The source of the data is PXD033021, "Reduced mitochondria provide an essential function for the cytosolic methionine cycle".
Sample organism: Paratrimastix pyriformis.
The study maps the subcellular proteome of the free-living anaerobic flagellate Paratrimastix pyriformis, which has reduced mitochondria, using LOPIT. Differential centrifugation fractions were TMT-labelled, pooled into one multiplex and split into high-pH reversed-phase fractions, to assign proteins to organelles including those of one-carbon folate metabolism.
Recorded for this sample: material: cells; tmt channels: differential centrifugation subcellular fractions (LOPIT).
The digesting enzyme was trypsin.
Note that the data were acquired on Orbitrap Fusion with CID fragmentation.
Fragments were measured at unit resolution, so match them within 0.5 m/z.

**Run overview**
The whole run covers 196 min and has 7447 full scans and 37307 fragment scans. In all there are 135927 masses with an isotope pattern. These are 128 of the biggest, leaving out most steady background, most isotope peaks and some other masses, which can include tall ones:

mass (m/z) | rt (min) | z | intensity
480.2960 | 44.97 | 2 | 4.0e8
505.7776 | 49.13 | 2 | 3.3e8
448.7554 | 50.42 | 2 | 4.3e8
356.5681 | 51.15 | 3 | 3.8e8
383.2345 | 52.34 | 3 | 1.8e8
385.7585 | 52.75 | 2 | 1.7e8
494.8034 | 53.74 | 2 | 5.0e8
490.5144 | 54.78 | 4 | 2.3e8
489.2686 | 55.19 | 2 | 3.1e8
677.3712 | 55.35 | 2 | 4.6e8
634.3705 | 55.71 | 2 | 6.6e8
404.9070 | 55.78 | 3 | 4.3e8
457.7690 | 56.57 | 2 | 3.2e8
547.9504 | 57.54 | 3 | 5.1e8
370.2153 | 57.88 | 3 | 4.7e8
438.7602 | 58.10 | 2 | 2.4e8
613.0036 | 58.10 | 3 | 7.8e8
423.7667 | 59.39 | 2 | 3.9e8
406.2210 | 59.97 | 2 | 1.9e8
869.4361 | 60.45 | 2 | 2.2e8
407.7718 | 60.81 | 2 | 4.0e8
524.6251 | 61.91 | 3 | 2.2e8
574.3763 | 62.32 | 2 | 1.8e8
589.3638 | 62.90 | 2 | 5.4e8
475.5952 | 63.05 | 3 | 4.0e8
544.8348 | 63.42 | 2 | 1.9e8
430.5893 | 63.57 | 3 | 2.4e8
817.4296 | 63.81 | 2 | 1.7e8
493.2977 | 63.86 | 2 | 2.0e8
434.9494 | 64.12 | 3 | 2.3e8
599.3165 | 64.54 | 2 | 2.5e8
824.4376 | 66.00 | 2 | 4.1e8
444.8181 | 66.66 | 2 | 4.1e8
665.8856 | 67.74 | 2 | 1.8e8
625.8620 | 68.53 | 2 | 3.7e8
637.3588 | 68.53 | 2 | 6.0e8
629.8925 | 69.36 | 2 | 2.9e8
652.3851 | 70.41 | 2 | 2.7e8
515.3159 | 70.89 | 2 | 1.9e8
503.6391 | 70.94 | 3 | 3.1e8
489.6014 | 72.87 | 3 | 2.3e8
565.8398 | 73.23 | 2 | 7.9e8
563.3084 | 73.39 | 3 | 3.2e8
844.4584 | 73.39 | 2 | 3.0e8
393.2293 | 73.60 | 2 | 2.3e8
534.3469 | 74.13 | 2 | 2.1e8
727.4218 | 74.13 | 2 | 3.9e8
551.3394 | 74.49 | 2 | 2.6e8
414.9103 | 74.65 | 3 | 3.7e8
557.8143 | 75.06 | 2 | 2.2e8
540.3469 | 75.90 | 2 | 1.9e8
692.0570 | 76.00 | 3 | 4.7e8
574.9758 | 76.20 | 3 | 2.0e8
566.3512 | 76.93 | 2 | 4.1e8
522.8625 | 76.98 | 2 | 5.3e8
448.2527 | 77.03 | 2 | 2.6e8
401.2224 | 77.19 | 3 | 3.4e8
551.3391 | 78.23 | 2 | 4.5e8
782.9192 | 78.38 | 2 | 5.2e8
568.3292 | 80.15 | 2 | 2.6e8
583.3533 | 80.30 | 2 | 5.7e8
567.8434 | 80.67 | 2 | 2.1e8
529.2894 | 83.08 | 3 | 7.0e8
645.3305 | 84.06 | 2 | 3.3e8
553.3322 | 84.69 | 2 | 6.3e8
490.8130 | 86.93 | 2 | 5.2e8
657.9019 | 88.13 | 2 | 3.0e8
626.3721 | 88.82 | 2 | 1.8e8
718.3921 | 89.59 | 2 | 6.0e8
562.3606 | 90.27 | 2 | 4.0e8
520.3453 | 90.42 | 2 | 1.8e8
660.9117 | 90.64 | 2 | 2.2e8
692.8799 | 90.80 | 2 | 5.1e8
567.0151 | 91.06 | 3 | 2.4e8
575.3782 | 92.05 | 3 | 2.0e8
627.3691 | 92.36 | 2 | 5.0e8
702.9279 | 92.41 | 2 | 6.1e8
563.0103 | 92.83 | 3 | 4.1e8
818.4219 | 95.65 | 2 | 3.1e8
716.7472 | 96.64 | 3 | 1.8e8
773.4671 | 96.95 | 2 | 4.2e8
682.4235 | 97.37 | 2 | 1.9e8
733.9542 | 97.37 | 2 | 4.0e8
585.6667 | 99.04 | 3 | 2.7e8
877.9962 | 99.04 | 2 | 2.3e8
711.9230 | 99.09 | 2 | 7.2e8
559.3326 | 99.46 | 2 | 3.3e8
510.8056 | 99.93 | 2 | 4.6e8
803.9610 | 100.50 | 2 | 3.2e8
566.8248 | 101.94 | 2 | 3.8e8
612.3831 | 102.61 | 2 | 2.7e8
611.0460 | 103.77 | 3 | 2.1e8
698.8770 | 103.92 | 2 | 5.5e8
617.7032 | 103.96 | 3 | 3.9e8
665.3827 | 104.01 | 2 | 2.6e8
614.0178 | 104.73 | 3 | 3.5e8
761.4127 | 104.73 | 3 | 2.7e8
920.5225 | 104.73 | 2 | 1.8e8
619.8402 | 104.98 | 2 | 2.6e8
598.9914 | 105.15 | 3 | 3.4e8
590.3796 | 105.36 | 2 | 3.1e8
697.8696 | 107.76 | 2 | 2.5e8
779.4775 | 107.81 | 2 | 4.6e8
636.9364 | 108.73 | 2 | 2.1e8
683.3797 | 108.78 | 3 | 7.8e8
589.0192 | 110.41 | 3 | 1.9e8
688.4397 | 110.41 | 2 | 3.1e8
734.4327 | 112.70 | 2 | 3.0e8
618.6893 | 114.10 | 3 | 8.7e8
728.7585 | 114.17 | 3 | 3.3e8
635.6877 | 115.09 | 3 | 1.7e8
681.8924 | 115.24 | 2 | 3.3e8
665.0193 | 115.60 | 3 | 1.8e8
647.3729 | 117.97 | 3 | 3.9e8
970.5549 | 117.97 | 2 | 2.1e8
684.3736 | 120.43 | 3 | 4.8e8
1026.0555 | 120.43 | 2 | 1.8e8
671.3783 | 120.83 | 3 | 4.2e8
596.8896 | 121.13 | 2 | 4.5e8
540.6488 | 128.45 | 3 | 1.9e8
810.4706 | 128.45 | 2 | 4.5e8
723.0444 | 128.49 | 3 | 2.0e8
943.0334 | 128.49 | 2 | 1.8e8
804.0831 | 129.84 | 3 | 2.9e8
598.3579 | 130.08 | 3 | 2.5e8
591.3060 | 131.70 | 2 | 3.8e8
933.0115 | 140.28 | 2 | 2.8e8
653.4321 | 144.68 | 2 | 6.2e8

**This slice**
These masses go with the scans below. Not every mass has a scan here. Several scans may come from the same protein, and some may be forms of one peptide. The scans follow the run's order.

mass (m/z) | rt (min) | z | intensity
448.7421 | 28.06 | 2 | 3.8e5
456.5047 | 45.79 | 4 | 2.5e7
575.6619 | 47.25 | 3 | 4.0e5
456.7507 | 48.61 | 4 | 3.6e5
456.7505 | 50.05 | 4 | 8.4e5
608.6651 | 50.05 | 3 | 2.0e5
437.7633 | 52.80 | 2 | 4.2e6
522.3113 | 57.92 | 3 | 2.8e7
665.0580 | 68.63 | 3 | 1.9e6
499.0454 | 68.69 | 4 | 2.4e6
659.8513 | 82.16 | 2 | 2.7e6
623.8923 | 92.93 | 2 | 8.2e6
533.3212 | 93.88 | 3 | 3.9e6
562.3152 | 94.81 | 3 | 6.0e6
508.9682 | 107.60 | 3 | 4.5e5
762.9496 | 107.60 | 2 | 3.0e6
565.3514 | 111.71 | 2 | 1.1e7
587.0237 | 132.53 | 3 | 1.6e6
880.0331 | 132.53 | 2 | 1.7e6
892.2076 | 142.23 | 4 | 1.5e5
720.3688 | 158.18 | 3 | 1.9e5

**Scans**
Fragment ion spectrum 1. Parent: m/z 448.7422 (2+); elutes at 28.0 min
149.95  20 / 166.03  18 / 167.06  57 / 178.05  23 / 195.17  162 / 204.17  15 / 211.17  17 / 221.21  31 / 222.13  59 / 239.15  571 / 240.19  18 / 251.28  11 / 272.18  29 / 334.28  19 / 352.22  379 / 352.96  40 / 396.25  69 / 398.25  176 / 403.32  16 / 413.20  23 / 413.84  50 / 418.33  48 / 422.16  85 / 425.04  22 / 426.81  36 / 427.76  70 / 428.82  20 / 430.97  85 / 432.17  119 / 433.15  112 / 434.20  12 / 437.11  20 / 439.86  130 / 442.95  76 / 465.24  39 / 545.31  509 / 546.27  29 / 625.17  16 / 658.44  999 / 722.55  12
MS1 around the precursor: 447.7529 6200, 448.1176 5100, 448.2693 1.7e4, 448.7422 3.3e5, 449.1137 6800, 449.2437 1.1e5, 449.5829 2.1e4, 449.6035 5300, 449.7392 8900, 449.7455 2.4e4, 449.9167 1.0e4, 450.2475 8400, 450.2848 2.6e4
Rank 1: THIIC[+57.0215]PR
Conf.: 0.99
Matched peaks:
149.95  20 = ? / 166.03  18 = ? / 167.06  57 = ? / 178.05  23 = ? / 195.17  162 = ? / 204.17  15 = ? / 211.17  17 = a2 / 221.21  31 = b2-H2O / 222.13  59 = b2-NH3 / 239.15  571 = b2 / 240.19  18 = ? / 251.28  11 = ? / 272.18  29 = y2 / 334.28  19 = ? / 352.22  379 = b3 / 352.96  40 = ? / 396.25  69 = ? / 398.25  176 = y6^2 / 403.32  16 = ? / 413.20  23 = ? / 413.84  50 = ? / 418.33  48 = ? / 422.16  85 = ? / 425.04  22 = ? / 426.81  36 = ? / 427.76  70 = ? / 428.82  20 = ? / 430.97  85 = ? / 432.17  119 = y3 / 433.15  112 = ? / 434.20  12 = ? / 437.11  20 = ? / 439.86  130 = parent-H2O^2 / 442.95  76 = ? / 465.24  39 = b4 / 545.31  509 = y4 / 546.27  29 = y4 isotope / 625.17  16 = ? / 658.44  999 = y5 / 722.55  12 = ?

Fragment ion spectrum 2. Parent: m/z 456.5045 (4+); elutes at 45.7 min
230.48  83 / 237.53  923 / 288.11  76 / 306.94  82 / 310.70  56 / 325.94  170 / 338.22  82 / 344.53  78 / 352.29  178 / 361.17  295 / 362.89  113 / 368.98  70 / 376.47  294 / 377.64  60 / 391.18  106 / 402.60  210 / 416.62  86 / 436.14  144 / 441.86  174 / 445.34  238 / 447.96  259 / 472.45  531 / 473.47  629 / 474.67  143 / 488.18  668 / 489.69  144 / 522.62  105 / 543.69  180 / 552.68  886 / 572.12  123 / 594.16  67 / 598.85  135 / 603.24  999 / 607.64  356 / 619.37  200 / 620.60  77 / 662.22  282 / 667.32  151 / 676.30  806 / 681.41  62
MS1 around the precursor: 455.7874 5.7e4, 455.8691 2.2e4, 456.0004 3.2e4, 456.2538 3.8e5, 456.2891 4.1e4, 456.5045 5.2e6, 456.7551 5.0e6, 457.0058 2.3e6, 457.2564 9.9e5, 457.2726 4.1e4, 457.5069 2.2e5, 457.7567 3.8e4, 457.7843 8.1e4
Rank 1: [+229.1629]-NQFTEGHVAHPK[+229.1629]
Conf.: 0.99
Matched peaks:
230.48  83 = ? / 237.53  923 = y2^2 / 288.11  76 = ? / 306.94  82 = y6^3 / 310.70  56 = ? / 325.94  170 = y7^3 / 338.22  82 = ? / 344.53  78 = b1 / 352.29  178 = ? / 361.17  295 = ? / 362.89  113 = ? / 368.98  70 = y8^3 / 376.47  294 = y1 / 377.64  60 = y1 isotope / 391.18  106 = y5^2 / 402.60  210 = y9^3 / 416.62  86 = ? / 436.14  144 = ? / 441.86  174 = ? / 445.34  238 = ? / 447.96  259 = ? / 472.45  531 = b2 / 473.47  629 = y2 / 474.67  143 = y2 isotope / 488.18  668 = y7^2 / 489.69  144 = ? / 522.62  105 = b7^2 / 543.69  180 = ? / 552.68  886 = y8^2 / 572.12  123 = b8^2 / 594.16  67 = y9-H2O^2 / 598.85  135 = ? / 603.24  999 = y9^2 / 607.64  356 = b9^2 / 619.37  200 = b3 / 620.60  77 = ? / 662.22  282 = ? / 667.32  151 = ? / 676.30  806 = b10^2 or y10^2 / 681.41  62 = y4

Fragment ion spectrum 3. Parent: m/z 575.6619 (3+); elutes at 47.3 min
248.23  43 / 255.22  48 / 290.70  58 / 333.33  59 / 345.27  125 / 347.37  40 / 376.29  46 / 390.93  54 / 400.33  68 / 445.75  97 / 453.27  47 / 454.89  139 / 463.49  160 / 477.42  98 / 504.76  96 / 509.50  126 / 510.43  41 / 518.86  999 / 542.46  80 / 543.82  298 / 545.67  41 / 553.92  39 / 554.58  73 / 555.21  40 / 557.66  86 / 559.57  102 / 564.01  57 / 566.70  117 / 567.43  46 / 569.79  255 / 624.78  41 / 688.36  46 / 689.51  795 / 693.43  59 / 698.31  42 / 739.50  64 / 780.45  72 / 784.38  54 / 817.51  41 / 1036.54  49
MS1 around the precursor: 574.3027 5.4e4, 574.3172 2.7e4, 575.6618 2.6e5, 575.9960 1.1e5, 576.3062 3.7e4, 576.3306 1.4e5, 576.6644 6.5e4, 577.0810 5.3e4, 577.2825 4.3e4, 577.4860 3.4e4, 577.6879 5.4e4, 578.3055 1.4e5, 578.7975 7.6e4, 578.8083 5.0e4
Rank 1: [+229.1629]-AAHALSQQPDTK[+229.1629]
Conf.: 0.99
Matched peaks:
248.23  43 = ? / 255.22  48 = b3^2 / 290.70  58 = ? / 333.33  59 = ? / 345.27  125 = y4^2 / 347.37  40 = b5^2 / 376.29  46 = y1 / 390.93  54 = b6^2 / 400.33  68 = ? / 445.75  97 = b7-H2O^2 / 453.27  47 = ? / 454.89  139 = b7^2 / 463.49  160 = ? / 477.42  98 = y2 / 504.76  96 = ? / 509.50  126 = b3 / 510.43  41 = b3 isotope / 518.86  999 = b8^2 / 542.46  80 = ? / 543.82  298 = ? / 545.67  41 = ? / 553.92  39 = ? / 554.58  73 = ? / 555.21  40 = ? / 557.66  86 = ? / 559.57  102 = ? / 564.01  57 = ? / 566.70  117 = ? / 567.43  46 = b9^2 / 569.79  255 = parent-H2O^3 / 624.78  41 = ? / 688.36  46 = ? / 689.51  795 = y4 / 693.43  59 = b5 / 698.31  42 = ? / 739.50  64 = ? / 780.45  72 = b6 / 784.38  54 = ? / 817.51  41 = y5 / 1036.54  49 = b8

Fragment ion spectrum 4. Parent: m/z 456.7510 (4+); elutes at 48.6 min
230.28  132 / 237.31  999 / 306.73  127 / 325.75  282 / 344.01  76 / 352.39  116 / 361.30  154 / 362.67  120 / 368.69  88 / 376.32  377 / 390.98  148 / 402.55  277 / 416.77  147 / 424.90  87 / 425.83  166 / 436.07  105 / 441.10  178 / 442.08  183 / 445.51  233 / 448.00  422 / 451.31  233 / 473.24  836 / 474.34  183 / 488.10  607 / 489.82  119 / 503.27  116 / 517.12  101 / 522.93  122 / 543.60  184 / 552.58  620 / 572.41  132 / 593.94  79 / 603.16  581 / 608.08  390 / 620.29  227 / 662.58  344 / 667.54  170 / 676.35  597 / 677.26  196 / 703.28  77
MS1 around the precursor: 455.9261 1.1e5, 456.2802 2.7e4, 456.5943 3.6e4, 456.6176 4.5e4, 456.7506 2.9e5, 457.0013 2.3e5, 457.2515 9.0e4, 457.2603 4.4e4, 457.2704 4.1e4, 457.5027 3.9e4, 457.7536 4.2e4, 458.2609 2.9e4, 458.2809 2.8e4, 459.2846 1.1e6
Rank 1: [+229.1629]-N[+0.9840]QFTEGHVAHPK[+229.1629]
Conf.: 0.45
Alternatives: [+229.1629]-NQ[+0.9840]FTEGHVAHPK[+229.1629] (0.40)
The doubt is over which residue is modified.
Matched peaks (top candidate):
230.28  132 = ? / 237.31  999 = y2^2 or b2^2 / 306.73  127 = y6^3 / 325.75  282 = y7^3 / 344.01  76 = ? / 352.39  116 = ? / 361.30  154 = ? / 362.67  120 = ? / 368.69  88 = y8^3 / 376.32  377 = y1 / 390.98  148 = y5^2 / 402.55  277 = y9^3 / 416.77  147 = ? / 424.90  87 = ? / 425.83  166 = ? / 436.07  105 = ? / 441.10  178 = ? / 442.08  183 = ? / 445.51  233 = ? / 448.00  422 = ? / 451.31  233 = ? / 473.24  836 = y2 or b2 / 474.34  183 = ? / 488.10  607 = y7^2 / 489.82  119 = ? / 503.27  116 = ? / 517.12  101 = ? / 522.93  122 = b7^2 / 543.60  184 = ? / 552.58  620 = y8^2 / 572.41  132 = b8^2 / 593.94  79 = y9-H2O^2 / 603.16  581 = y9^2 / 608.08  390 = b9^2 / 620.29  227 = b3 / 662.58  344 = ? / 667.54  170 = b10-H2O^2 or y10-H2O^2 / 676.35  597 = y10^2 or b10^2 / 677.26  196 = ? / 703.28  77 = b4-H2O

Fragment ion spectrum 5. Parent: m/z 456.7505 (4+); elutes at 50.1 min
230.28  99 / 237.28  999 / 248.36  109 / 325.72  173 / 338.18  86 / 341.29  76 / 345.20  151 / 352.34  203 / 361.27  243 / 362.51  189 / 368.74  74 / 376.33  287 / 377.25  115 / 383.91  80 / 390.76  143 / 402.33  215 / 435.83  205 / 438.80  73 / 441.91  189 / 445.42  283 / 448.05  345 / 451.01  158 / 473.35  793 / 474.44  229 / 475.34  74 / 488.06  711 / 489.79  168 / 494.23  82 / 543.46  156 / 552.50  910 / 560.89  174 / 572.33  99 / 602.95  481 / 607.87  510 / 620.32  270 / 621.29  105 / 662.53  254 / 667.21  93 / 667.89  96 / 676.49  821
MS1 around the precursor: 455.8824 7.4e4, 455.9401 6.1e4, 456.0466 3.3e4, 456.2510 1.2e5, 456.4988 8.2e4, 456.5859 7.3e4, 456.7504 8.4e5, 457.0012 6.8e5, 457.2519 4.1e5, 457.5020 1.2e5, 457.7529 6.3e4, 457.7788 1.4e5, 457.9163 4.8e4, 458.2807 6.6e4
Compared with scan 2, this peptide measures about 0.98 Da heavier. Shared peaks include scan 2's b9^2, y1, y2, y5^2, y7^2, y8^2, y8^3 and y9^2.
Rank 1: [+229.1629]-N[+0.9840]QFTEGHVAHPK[+229.1629]
Conf.: 0.90
Alternatives: [+229.1629]-NQ[+0.9840]FTEGHVAHPK[+229.1629] (0.05)
The doubt is over which residue is modified.
Matched peaks (top candidate):
230.28  99 = ? / 237.28  999 = y2^2 or b2^2 / 248.36  109 = ? / 325.72  173 = ? / 338.18  86 = ? / 341.29  76 = y4^2 / 345.20  151 = b1 / 352.34  203 = ? / 361.27  243 = ? / 362.51  189 = ? / 368.74  74 = y8^3 / 376.33  287 = y1 / 377.25  115 = ? / 383.91  80 = ? / 390.76  143 = y5^2 / 402.33  215 = ? / 435.83  205 = ? / 438.80  73 = ? / 441.91  189 = ? / 445.42  283 = ? / 448.05  345 = ? / 451.01  158 = ? / 473.35  793 = y2 / 474.44  229 = y2 isotope / 475.34  74 = ? / 488.06  711 = y7^2 / 489.79  168 = ? / 494.23  82 = ? / 543.46  156 = ? / 552.50  910 = y8^2 / 560.89  174 = ? / 572.33  99 = b8^2 / 602.95  481 = y9^2 / 607.87  510 = b9^2 / 620.32  270 = b3 / 621.29  105 = b3 isotope / 662.53  254 = ? / 667.21  93 = ? / 667.89  96 = ? / 676.49  821 = y10^2 or b10^2

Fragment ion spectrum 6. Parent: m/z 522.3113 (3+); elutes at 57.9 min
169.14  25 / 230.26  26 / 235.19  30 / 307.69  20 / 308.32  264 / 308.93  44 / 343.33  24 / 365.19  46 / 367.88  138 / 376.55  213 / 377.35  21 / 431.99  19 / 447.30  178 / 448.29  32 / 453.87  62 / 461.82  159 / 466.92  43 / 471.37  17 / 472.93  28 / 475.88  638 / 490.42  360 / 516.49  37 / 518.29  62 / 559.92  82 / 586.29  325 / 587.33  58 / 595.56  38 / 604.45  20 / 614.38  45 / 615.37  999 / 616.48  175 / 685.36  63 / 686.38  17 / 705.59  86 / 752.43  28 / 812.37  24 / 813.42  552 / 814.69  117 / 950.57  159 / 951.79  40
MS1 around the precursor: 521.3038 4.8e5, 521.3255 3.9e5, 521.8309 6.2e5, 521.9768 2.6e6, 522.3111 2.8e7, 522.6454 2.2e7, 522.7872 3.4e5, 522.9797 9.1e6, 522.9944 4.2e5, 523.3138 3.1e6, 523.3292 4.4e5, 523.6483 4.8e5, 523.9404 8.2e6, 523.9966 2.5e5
Rank 1: [+229.1629]-QLDVQHPAAK[+229.1629]
Conf.: 0.99
Matched peaks:
169.14  25 = ? / 230.26  26 = ? / 235.19  30 = ? / 307.69  20 = ? / 308.32  264 = y4^2 / 308.93  44 = ? / 343.33  24 = ? / 365.19  46 = ? / 367.88  138 = ? / 376.55  213 = y5^2 / 377.35  21 = ? / 431.99  19 = ? / 447.30  178 = y2 / 448.29  32 = y2 isotope / 453.87  62 = ? / 461.82  159 = ? / 466.92  43 = b6-H2O^2 / 471.37  17 = b2 / 472.93  28 = ? / 475.88  638 = b6^2 / 490.42  360 = y7^2 / 516.49  37 = ? / 518.29  62 = y3 / 559.92  82 = b8^2 / 586.29  325 = b3 / 587.33  58 = b3 isotope / 595.56  38 = ? / 604.45  20 = y9^2 / 614.38  45 = ? / 615.37  999 = y4 / 616.48  175 = y4 isotope / 685.36  63 = b4 / 686.38  17 = b4 isotope / 705.59  86 = ? / 752.43  28 = y5 / 812.37  24 = ? / 813.42  552 = b5 / 814.69  117 = ? / 950.57  159 = b6 / 951.79  40 = ?

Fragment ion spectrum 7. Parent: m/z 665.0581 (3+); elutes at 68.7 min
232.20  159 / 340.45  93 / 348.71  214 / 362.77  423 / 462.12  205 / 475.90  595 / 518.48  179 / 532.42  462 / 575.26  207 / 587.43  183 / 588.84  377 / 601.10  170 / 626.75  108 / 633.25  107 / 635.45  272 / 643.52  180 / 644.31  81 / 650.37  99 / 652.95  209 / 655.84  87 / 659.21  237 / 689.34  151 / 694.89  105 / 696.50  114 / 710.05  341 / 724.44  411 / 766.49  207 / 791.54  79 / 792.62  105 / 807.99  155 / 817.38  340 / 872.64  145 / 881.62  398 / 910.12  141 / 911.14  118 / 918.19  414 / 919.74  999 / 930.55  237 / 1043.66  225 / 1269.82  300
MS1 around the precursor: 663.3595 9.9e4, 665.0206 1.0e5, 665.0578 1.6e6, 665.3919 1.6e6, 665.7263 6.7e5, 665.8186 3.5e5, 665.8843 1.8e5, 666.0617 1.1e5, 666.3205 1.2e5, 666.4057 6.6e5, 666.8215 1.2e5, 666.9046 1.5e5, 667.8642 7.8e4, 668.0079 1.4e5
Rank 1: [+229.1629]-K[+229.1629]HPELIQNLTEGR
Conf.: 0.99
Matched peaks:
232.20  159 = y2 / 340.45  93 = ? / 348.71  214 = ? / 362.77  423 = b2^2 / 462.12  205 = y4 / 475.90  595 = b4^2 / 518.48  179 = ? / 532.42  462 = b5^2 / 575.26  207 = y5 / 587.43  183 = b1 / 588.84  377 = b6^2 / 601.10  170 = ? / 626.75  108 = ? / 633.25  107 = ? / 635.45  272 = y11^2 / 643.52  180 = ? / 644.31  81 = ? / 650.37  99 = ? / 652.95  209 = b7^2 / 655.84  87 = ? / 659.21  237 = parent-H2O^3 / 689.34  151 = y6 / 694.89  105 = y12-H2O^2 / 696.50  114 = a2 / 710.05  341 = b8^2 / 724.44  411 = b2 / 766.49  207 = b9^2 / 791.54  79 = ? / 792.62  105 = ? / 807.99  155 = b10-H2O^2 / 817.38  340 = y7 / 872.64  145 = b11-H2O^2 / 881.62  398 = b11^2 / 910.12  141 = b12^2 / 911.14  118 = ? / 918.19  414 = ? / 919.74  999 = ? / 930.55  237 = y8 / 1043.66  225 = y9 / 1269.82  300 = y11

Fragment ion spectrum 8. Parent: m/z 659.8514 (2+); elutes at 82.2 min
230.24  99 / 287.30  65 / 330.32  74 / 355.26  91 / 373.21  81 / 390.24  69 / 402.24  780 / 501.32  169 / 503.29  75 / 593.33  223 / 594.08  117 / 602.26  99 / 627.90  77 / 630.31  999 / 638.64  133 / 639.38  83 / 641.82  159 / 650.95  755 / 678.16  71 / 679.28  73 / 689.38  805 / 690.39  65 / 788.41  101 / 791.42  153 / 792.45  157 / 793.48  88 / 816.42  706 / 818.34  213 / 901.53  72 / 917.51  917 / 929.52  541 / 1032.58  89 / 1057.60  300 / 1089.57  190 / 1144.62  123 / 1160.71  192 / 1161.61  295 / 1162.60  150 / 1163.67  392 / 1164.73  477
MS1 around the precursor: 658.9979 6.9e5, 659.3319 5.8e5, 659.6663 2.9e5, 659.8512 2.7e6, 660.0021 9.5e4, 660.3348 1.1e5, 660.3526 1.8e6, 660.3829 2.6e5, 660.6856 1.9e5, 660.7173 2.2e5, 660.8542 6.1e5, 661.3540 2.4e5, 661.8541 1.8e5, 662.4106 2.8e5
Rank 1: [+229.1629]-GDVEWIQSR
Conf.: 0.99
Matched peaks:
230.24  99 = ? / 287.30  65 = b1 / 330.32  74 = ? / 355.26  91 = ? / 373.21  81 = y3-NH3 / 390.24  69 = y3 / 402.24  780 = b2 / 501.32  169 = b3 / 503.29  75 = y4 / 593.33  223 = ? / 594.08  117 = ? / 602.26  99 = ? / 627.90  77 = ? / 630.31  999 = b4 / 638.64  133 = ? / 639.38  83 = ? / 641.82  159 = ? / 650.95  755 = parent-H2O^2 / 678.16  71 = ? / 679.28  73 = ? / 689.38  805 = y5 / 690.39  65 = y5 isotope / 788.41  101 = a5 / 791.42  153 = ? / 792.45  157 = ? / 793.48  88 = ? / 816.42  706 = b5 / 818.34  213 = y6 / 901.53  72 = a6 / 917.51  917 = y7 / 929.52  541 = b6 / 1032.58  89 = y8 / 1057.60  300 = b7 / 1089.57  190 = ? / 1144.62  123 = b8 / 1160.71  192 = ? / 1161.61  295 = ? / 1162.60  150 = ? / 1163.67  392 = ? / 1164.73  477 = ?

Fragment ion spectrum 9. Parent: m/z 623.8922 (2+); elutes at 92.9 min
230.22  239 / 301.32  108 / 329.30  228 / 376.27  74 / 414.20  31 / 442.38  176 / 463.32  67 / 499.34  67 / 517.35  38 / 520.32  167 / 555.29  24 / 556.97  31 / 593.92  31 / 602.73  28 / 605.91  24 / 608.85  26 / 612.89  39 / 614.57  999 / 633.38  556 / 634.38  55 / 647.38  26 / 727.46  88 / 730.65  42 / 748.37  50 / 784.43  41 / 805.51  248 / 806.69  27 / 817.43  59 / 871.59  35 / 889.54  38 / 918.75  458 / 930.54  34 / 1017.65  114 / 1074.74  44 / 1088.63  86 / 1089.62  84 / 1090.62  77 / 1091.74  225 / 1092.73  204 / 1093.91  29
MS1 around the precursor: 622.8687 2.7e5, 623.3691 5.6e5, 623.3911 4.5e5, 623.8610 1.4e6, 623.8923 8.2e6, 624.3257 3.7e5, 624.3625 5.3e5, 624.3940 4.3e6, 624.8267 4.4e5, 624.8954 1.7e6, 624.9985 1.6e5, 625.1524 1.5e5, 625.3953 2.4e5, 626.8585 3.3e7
Rank 1: [+229.1629]-VLGDLGSK[+229.1629]
Conf.: 0.99
Matched peaks:
230.22  239 = ? / 301.32  108 = a1 / 329.30  228 = b1 / 376.27  74 = y1 / 414.20  31 = a2 / 442.38  176 = b2 / 463.32  67 = y2 / 499.34  67 = b3 / 517.35  38 = ? / 520.32  167 = y3 / 555.29  24 = ? / 556.97  31 = ? / 593.92  31 = ? / 602.73  28 = ? / 605.91  24 = ? / 608.85  26 = ? / 612.89  39 = ? / 614.57  999 = ? / 633.38  556 = y4 / 634.38  55 = y4 isotope / 647.38  26 = ? / 727.46  88 = b5 / 730.65  42 = ? / 748.37  50 = y5 / 784.43  41 = b6 / 805.51  248 = y6 / 806.69  27 = y6 isotope / 817.43  59 = ? / 871.59  35 = b7 / 889.54  38 = ? / 918.75  458 = y7 / 930.54  34 = ? / 1017.65  114 = ? / 1074.74  44 = ? / 1088.63  86 = ? / 1089.62  84 = ? / 1090.62  77 = ? / 1091.74  225 = ? / 1092.73  204 = ? / 1093.91  29 = ?

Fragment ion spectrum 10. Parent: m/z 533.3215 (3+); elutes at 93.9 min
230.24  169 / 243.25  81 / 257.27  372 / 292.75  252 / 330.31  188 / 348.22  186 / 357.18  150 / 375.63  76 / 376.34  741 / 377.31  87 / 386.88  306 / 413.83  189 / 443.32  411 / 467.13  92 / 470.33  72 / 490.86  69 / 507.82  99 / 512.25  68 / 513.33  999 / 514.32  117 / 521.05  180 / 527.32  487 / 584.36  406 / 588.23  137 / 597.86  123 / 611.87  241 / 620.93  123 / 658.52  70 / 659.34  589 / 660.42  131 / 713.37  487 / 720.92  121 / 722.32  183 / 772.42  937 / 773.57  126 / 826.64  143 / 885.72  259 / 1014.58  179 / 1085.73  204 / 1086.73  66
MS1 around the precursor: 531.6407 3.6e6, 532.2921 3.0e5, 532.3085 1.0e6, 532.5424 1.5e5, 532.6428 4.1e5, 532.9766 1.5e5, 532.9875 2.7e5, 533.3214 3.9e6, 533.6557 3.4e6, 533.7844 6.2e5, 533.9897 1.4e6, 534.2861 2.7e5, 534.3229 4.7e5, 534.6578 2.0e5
Rank 1: [+229.1629]-MVQALIEAHK[+229.1629]
Conf.: 0.99
Matched peaks:
230.24  169 = ? / 243.25  81 = ? / 257.27  372 = y2^2 / 292.75  252 = y3^2 / 330.31  188 = b4^2 / 348.22  186 = ? / 357.18  150 = y4^2 / 375.63  76 = ? / 376.34  741 = y1 / 377.31  87 = y1 isotope / 386.88  306 = b5^2 / 413.83  189 = y5^2 / 443.32  411 = b6^2 / 467.13  92 = ? / 470.33  72 = y6^2 / 490.86  69 = ? / 507.82  99 = b7^2 / 512.25  68 = ? / 513.33  999 = y2 / 514.32  117 = y2 isotope / 521.05  180 = ? / 527.32  487 = parent-H2O^3 / 584.36  406 = y3 / 588.23  137 = b3 / 597.86  123 = ? / 611.87  241 = b9^2 / 620.93  123 = ? / 658.52  70 = ? / 659.34  589 = b4 / 660.42  131 = b4 isotope / 713.37  487 = y4 / 720.92  121 = ? / 722.32  183 = ? / 772.42  937 = b5 / 773.57  126 = b5 isotope / 826.64  143 = y5 / 885.72  259 = ? / 1014.58  179 = b7 / 1085.73  204 = b8 / 1086.73  66 = b8 isotope

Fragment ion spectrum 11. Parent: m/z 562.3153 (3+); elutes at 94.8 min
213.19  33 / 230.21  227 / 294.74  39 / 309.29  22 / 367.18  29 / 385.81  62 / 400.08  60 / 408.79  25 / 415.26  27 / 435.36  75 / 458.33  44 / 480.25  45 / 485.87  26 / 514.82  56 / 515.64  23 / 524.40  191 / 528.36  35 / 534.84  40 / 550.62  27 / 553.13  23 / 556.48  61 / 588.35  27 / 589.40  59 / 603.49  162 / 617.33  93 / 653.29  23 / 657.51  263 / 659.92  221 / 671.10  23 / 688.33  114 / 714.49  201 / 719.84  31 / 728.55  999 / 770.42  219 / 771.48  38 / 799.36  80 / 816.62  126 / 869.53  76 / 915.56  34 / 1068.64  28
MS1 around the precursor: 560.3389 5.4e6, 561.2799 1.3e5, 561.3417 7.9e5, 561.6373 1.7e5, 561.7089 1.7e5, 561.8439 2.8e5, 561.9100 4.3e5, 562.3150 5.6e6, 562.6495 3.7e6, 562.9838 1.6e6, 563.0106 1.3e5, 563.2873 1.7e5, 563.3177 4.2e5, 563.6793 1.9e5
Rank 1: [+229.1629]-NALELVQAHIHPN
Conf.: 0.99
Matched peaks:
213.19  33 = y2-NH3 / 230.21  227 = y2 / 294.74  39 = ? / 309.29  22 = y5^2 / 367.18  29 = y3 / 385.81  62 = ? / 400.08  60 = ? / 408.79  25 = y7^2 / 415.26  27 = b2 / 435.36  75 = b6^2 / 458.33  44 = y8^2 / 480.25  45 = y4 / 485.87  26 = ? / 514.82  56 = y9^2 / 515.64  23 = ? / 524.40  191 = ? / 528.36  35 = b3 / 534.84  40 = b8^2 / 550.62  27 = ? / 553.13  23 = ? / 556.48  61 = ? / 588.35  27 = ? / 589.40  59 = ? / 603.49  162 = b9^2 / 617.33  93 = y5 / 653.29  23 = ? / 657.51  263 = b4 / 659.92  221 = b10^2 / 671.10  23 = ? / 688.33  114 = y6 / 714.49  201 = ? / 719.84  31 = ? / 728.55  999 = b11^2 / 770.42  219 = b5 / 771.48  38 = b5 isotope / 799.36  80 = y7-NH3 / 816.62  126 = y7 / 869.53  76 = b6 / 915.56  34 = y8 / 1068.64  28 = b8

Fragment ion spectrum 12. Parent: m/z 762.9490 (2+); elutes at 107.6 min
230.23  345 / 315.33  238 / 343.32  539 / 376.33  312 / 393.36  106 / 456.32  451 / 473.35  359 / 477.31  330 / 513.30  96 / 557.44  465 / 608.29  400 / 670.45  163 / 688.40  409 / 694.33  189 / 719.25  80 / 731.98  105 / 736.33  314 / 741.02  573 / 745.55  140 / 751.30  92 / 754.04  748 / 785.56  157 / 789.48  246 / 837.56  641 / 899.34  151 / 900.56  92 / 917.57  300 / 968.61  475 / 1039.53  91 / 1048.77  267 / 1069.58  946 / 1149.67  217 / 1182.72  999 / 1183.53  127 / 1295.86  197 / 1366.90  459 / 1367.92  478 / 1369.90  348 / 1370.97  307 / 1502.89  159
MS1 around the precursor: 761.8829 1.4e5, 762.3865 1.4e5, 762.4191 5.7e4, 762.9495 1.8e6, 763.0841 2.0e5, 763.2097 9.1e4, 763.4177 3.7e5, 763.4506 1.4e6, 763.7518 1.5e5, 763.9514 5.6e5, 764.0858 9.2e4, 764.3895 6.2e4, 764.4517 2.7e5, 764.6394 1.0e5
Rank 1: [+229.1629]-ILTMTQMTK[+229.1629]
Conf.: 0.99
Matched peaks:
230.23  345 = ? / 315.33  238 = a1 / 343.32  539 = b1 / 376.33  312 = y1 / 393.36  106 = ? / 456.32  451 = b2 / 473.35  359 = ? / 477.31  330 = y2 / 513.30  96 = ? / 557.44  465 = b3 / 608.29  400 = y3 / 670.45  163 = b4-H2O / 688.40  409 = b4 / 694.33  189 = ? / 719.25  80 = y4-NH3 / 731.98  105 = ? / 736.33  314 = y4 / 741.02  573 = ? / 745.55  140 = ? / 751.30  92 = ? / 754.04  748 = parent-H2O^2 / 785.56  157 = ? / 789.48  246 = b5 / 837.56  641 = y5 / 899.34  151 = ? / 900.56  92 = ? / 917.57  300 = b6 / 968.61  475 = y6 / 1039.53  91 = ? / 1048.77  267 = b7 / 1069.58  946 = y7 / 1149.67  217 = b8 / 1182.72  999 = y8 / 1183.53  127 = y8 isotope / 1295.86  197 = ? / 1366.90  459 = ? / 1367.92  478 = ? / 1369.90  348 = ? / 1370.97  307 = ? / 1502.89  159 = ?

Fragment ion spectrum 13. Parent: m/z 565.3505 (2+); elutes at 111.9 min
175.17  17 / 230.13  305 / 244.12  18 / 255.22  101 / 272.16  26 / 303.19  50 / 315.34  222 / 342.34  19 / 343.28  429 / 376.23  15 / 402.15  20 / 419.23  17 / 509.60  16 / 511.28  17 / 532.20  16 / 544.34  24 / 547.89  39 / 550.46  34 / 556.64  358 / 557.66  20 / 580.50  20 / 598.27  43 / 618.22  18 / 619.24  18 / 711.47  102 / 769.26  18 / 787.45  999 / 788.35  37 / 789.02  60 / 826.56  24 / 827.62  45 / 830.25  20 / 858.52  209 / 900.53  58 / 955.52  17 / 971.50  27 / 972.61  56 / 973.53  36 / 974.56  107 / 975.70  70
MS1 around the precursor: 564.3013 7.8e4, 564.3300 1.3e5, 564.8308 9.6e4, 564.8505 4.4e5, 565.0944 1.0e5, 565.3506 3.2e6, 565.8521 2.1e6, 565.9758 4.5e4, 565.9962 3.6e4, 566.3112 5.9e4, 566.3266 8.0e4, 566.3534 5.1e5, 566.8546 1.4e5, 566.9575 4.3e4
Rank 1: [+229.1629]-LPASLFPR
Conf.: 0.99
Matched peaks:
175.17  17 = y1 / 230.13  305 = ? / 244.12  18 = ? / 255.22  101 = y2-NH3 / 272.16  26 = y2 / 303.19  50 = ? / 315.34  222 = a1 / 342.34  19 = ? / 343.28  429 = b1 / 376.23  15 = ? / 402.15  20 = y3-NH3 / 419.23  17 = y3 / 509.60  16 = ? / 511.28  17 = ? / 532.20  16 = ? / 544.34  24 = ? / 547.89  39 = ? / 550.46  34 = ? / 556.64  358 = parent-H2O^2 / 557.66  20 = ? / 580.50  20 = b4-H2O / 598.27  43 = b4 / 618.22  18 = ? / 619.24  18 = ? / 711.47  102 = b5 / 769.26  18 = ? / 787.45  999 = y7 / 788.35  37 = y7 isotope / 789.02  60 = ? / 826.56  24 = ? / 827.62  45 = ? / 830.25  20 = ? / 858.52  209 = b6 / 900.53  58 = ? / 955.52  17 = ? / 971.50  27 = ? / 972.61  56 = ? / 973.53  36 = ? / 974.56  107 = ? / 975.70  70 = ?

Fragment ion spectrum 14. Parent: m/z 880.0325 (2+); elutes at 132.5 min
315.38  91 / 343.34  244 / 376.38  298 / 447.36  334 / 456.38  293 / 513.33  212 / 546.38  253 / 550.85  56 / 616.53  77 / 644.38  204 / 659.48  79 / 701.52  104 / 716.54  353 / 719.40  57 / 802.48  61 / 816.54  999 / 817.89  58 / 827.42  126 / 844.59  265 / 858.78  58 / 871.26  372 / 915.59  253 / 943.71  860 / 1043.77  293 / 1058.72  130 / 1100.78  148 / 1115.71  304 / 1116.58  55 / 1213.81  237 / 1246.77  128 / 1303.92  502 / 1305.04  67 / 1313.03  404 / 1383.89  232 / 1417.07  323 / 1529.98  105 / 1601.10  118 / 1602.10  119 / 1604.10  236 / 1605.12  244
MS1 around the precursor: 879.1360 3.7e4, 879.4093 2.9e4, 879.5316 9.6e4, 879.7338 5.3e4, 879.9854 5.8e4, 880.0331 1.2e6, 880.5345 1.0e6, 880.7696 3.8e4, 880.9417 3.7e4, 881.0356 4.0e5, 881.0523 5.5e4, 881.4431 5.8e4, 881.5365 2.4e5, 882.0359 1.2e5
Rank 1: [+229.1629]-LLGMGDVQGLVAK[+229.1629]
Conf.: 0.99
Matched peaks:
315.38  91 = a1 / 343.34  244 = b1 / 376.38  298 = y1 / 447.36  334 = y2 / 456.38  293 = b2 / 513.33  212 = b3 / 546.38  253 = y3 / 550.85  56 = ? / 616.53  77 = a4 / 644.38  204 = b4 / 659.48  79 = y4 / 701.52  104 = b5 / 716.54  353 = y5 / 719.40  57 = ? / 802.48  61 = ? / 816.54  999 = b6 / 817.89  58 = ? / 827.42  126 = ? / 844.59  265 = y6 / 858.78  58 = ? / 871.26  372 = parent-H2O^2 / 915.59  253 = b7 / 943.71  860 = y7 / 1043.77  293 = b8 / 1058.72  130 = y8 / 1100.78  148 = b9 / 1115.71  304 = y9 / 1116.58  55 = y9 isotope / 1213.81  237 = b10 / 1246.77  128 = y10 / 1303.92  502 = y11 / 1305.04  67 = y11 isotope / 1313.03  404 = ? / 1383.89  232 = b12 / 1417.07  323 = y12 / 1529.98  105 = ? / 1601.10  118 = ? / 1602.10  119 = ? / 1604.10  236 = ? / 1605.12  244 = ?

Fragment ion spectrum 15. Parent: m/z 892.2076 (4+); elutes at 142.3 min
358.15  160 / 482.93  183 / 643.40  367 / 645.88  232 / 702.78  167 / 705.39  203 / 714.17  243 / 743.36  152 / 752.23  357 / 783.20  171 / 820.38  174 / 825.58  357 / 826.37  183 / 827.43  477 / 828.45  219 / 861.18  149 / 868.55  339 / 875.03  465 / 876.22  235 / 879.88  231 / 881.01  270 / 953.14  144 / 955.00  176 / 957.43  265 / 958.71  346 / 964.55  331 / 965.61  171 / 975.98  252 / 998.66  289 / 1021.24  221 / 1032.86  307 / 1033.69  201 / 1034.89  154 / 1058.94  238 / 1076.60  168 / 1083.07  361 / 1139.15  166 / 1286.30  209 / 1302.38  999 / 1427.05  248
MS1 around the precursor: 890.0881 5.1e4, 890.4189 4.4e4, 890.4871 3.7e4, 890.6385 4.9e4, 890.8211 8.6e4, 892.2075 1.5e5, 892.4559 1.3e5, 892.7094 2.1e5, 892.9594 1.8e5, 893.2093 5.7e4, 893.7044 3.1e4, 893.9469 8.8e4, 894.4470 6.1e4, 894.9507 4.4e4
Rank 1: [+229.1629]-QVADAIHPNDIVFVMDSSIGQAAHDQALAFR
Conf.: 0.99
Matched peaks:
358.15  160 = b1 / 482.93  183 = b7^2 / 643.40  367 = b4 / 645.88  232 = b10^2 / 702.78  167 = ? / 705.39  203 = y6 / 714.17  243 = ? / 743.36  152 = ? / 752.23  357 = b12^2 / 783.20  171 = ? / 820.38  174 = y7 / 825.58  357 = b13^2 / 826.37  183 = ? / 827.43  477 = b6 / 828.45  219 = b6 isotope / 861.18  149 = ? / 868.55  339 = y24^3 / 875.03  465 = b14^2 / 876.22  235 = ? / 879.88  231 = ? / 881.01  270 = ? / 953.14  144 = ? / 955.00  176 = ? / 957.43  265 = y8 / 958.71  346 = y18^2 / 964.55  331 = b7 / 965.61  171 = b7 isotope / 975.98  252 = ? / 998.66  289 = ? / 1021.24  221 = ? / 1032.86  307 = y19^2 / 1033.69  201 = ? / 1034.89  154 = ? / 1058.94  238 = ? / 1076.60  168 = ? / 1083.07  361 = ? / 1139.15  166 = ? / 1286.30  209 = ? / 1302.38  999 = ? / 1427.05  248 = y26^2

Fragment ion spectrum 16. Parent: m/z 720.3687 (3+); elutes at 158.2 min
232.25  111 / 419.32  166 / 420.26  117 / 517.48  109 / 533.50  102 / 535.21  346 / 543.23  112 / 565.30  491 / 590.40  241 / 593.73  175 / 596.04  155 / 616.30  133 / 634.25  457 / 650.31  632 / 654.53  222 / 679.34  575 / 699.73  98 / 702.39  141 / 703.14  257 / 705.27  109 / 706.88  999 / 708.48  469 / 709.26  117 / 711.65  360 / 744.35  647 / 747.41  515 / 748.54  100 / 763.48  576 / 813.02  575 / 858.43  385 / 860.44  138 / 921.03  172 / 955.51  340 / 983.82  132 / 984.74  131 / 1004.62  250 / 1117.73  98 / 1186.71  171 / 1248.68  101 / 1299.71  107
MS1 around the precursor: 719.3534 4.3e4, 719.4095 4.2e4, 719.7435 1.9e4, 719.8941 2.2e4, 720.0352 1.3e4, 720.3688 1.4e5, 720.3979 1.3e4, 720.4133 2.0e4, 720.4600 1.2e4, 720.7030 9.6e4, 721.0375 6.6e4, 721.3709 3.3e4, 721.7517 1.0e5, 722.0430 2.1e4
Rank 1: [+229.1629]-MFTEEGFDLIIVDTSGR
Conf.: 0.99
Matched peaks:
232.25  111 = y2 / 419.32  166 = ? / 420.26  117 = ? / 517.48  109 = ? / 533.50  102 = ? / 535.21  346 = y5 / 543.23  112 = ? / 565.30  491 = ? / 590.40  241 = ? / 593.73  175 = b8^2 / 596.04  155 = ? / 616.30  133 = y6-H2O / 634.25  457 = y6 / 650.31  632 = b9^2 / 654.53  222 = ? / 679.34  575 = ? / 699.73  98 = ? / 702.39  141 = y13-H2O^2 / 703.14  257 = ? / 705.27  109 = ? / 706.88  999 = b10^2 / 708.48  469 = ? / 709.26  117 = ? / 711.65  360 = y13^2 / 744.35  647 = ? / 747.41  515 = y7 / 748.54  100 = y7 isotope / 763.48  576 = b11^2 / 813.02  575 = b12^2 / 858.43  385 = ? / 860.44  138 = y8 / 921.03  172 = b14^2 / 955.51  340 = b15-H2O^2 / 983.82  132 = ? / 984.74  131 = ? / 1004.62  250 = ? / 1117.73  98 = ? / 1186.71  171 = ? / 1248.68  101 = ? / 1299.71  107 = b9

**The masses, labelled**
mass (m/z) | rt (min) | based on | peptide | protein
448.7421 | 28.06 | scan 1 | THIIC[+57.0215]PR | Ribosomal protein L37 (A0ABQ8UJ75)
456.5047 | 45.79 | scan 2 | [+229.1629]-NQFTEGHVAHPK[+229.1629] | Ribosomal protein L37 (A0ABQ8UJ75)
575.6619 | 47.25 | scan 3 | [+229.1629]-AAHALSQQPDTK[+229.1629] | T-complex protein 1 subunit alpha (A0ABQ8UGI0)
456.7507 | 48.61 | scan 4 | [+229.1629]-N[+0.9840]QFTEGHVAHPK[+229.1629] (site uncertain) | Ribosomal protein L37 (A0ABQ8UJ75)
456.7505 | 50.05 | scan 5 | [+229.1629]-N[+0.9840]QFTEGHVAHPK[+229.1629] (site uncertain) | Ribosomal protein L37 (A0ABQ8UJ75)
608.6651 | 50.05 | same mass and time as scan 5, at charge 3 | [+229.1629]-N[+0.9840]QFTEGHVAHPK[+229.1629] (site uncertain) | Ribosomal protein L37 (A0ABQ8UJ75)
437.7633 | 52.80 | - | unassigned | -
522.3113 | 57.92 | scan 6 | [+229.1629]-QLDVQHPAAK[+229.1629] | T-complex protein 1 subunit alpha (A0ABQ8UGI0)
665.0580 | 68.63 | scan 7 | [+229.1629]-K[+229.1629]HPELIQNLTEGR | signal-recognition-particle GTPase (A0ABQ8UQT5)
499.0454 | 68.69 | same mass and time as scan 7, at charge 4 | [+229.1629]-K[+229.1629]HPELIQNLTEGR | signal-recognition-particle GTPase (A0ABQ8UQT5)
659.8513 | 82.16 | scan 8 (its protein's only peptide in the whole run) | [+229.1629]-GDVEWIQSR | N-glycosylase/DNA lyase (A0ABQ8UPA4) (rests on one peptide)
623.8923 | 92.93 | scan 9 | [+229.1629]-VLGDLGSK[+229.1629] | signal-recognition-particle GTPase (A0ABQ8UQT5)
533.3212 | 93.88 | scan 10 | [+229.1629]-MVQALIEAHK[+229.1629] | signal-recognition-particle GTPase (A0ABQ8UQT5)
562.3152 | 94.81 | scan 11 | [+229.1629]-NALELVQAHIHPN | T-complex protein 1 subunit alpha (A0ABQ8UGI0)
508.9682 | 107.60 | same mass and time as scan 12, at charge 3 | [+229.1629]-ILTMTQMTK[+229.1629] | T-complex protein 1 subunit alpha (A0ABQ8UGI0)
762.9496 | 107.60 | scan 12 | [+229.1629]-ILTMTQMTK[+229.1629] | T-complex protein 1 subunit alpha (A0ABQ8UGI0)
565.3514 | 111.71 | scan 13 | [+229.1629]-LPASLFPR | DNA-directed RNA polymerase I subunit RPA49 (A0ABQ8UHY2)
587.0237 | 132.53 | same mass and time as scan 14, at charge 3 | [+229.1629]-LLGMGDVQGLVAK[+229.1629] | signal-recognition-particle GTPase (A0ABQ8UQT5)
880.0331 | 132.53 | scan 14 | [+229.1629]-LLGMGDVQGLVAK[+229.1629] | signal-recognition-particle GTPase (A0ABQ8UQT5)
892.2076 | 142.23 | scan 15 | [+229.1629]-QVADAIHPNDIVFVMDSSIGQAAHDQALAFR | signal-recognition-particle GTPase (A0ABQ8UQT5)
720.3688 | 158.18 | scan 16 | [+229.1629]-MFTEEGFDLIIVDTSGR | signal-recognition-particle GTPase (A0ABQ8UQT5)

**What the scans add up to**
- Scans 1, 2, 4 and 5: 2 peptides of Ribosomal protein L37 (PAPYR_5387, A0ABQ8UJ75). These scans cover residues 15-21 and 76-87 of its 96 residues.
- Scans 3, 6, 11 and 12: 4 peptides of T-complex protein 1 subunit alpha (PAPYR_5916, A0ABQ8UGI0). These scans cover residues 170-178, 449-458, 488-500 and 857-868 of its 933 residues.
- Scans 7, 9, 10, 14, 15 and 16: 6 peptides of signal-recognition-particle GTPase (PAPYR_2106, A0ABQ8UQT5). These scans cover residues 2-9, 178-194, 207-237, 292-304, 313-325 and 417-426 of its 511 residues.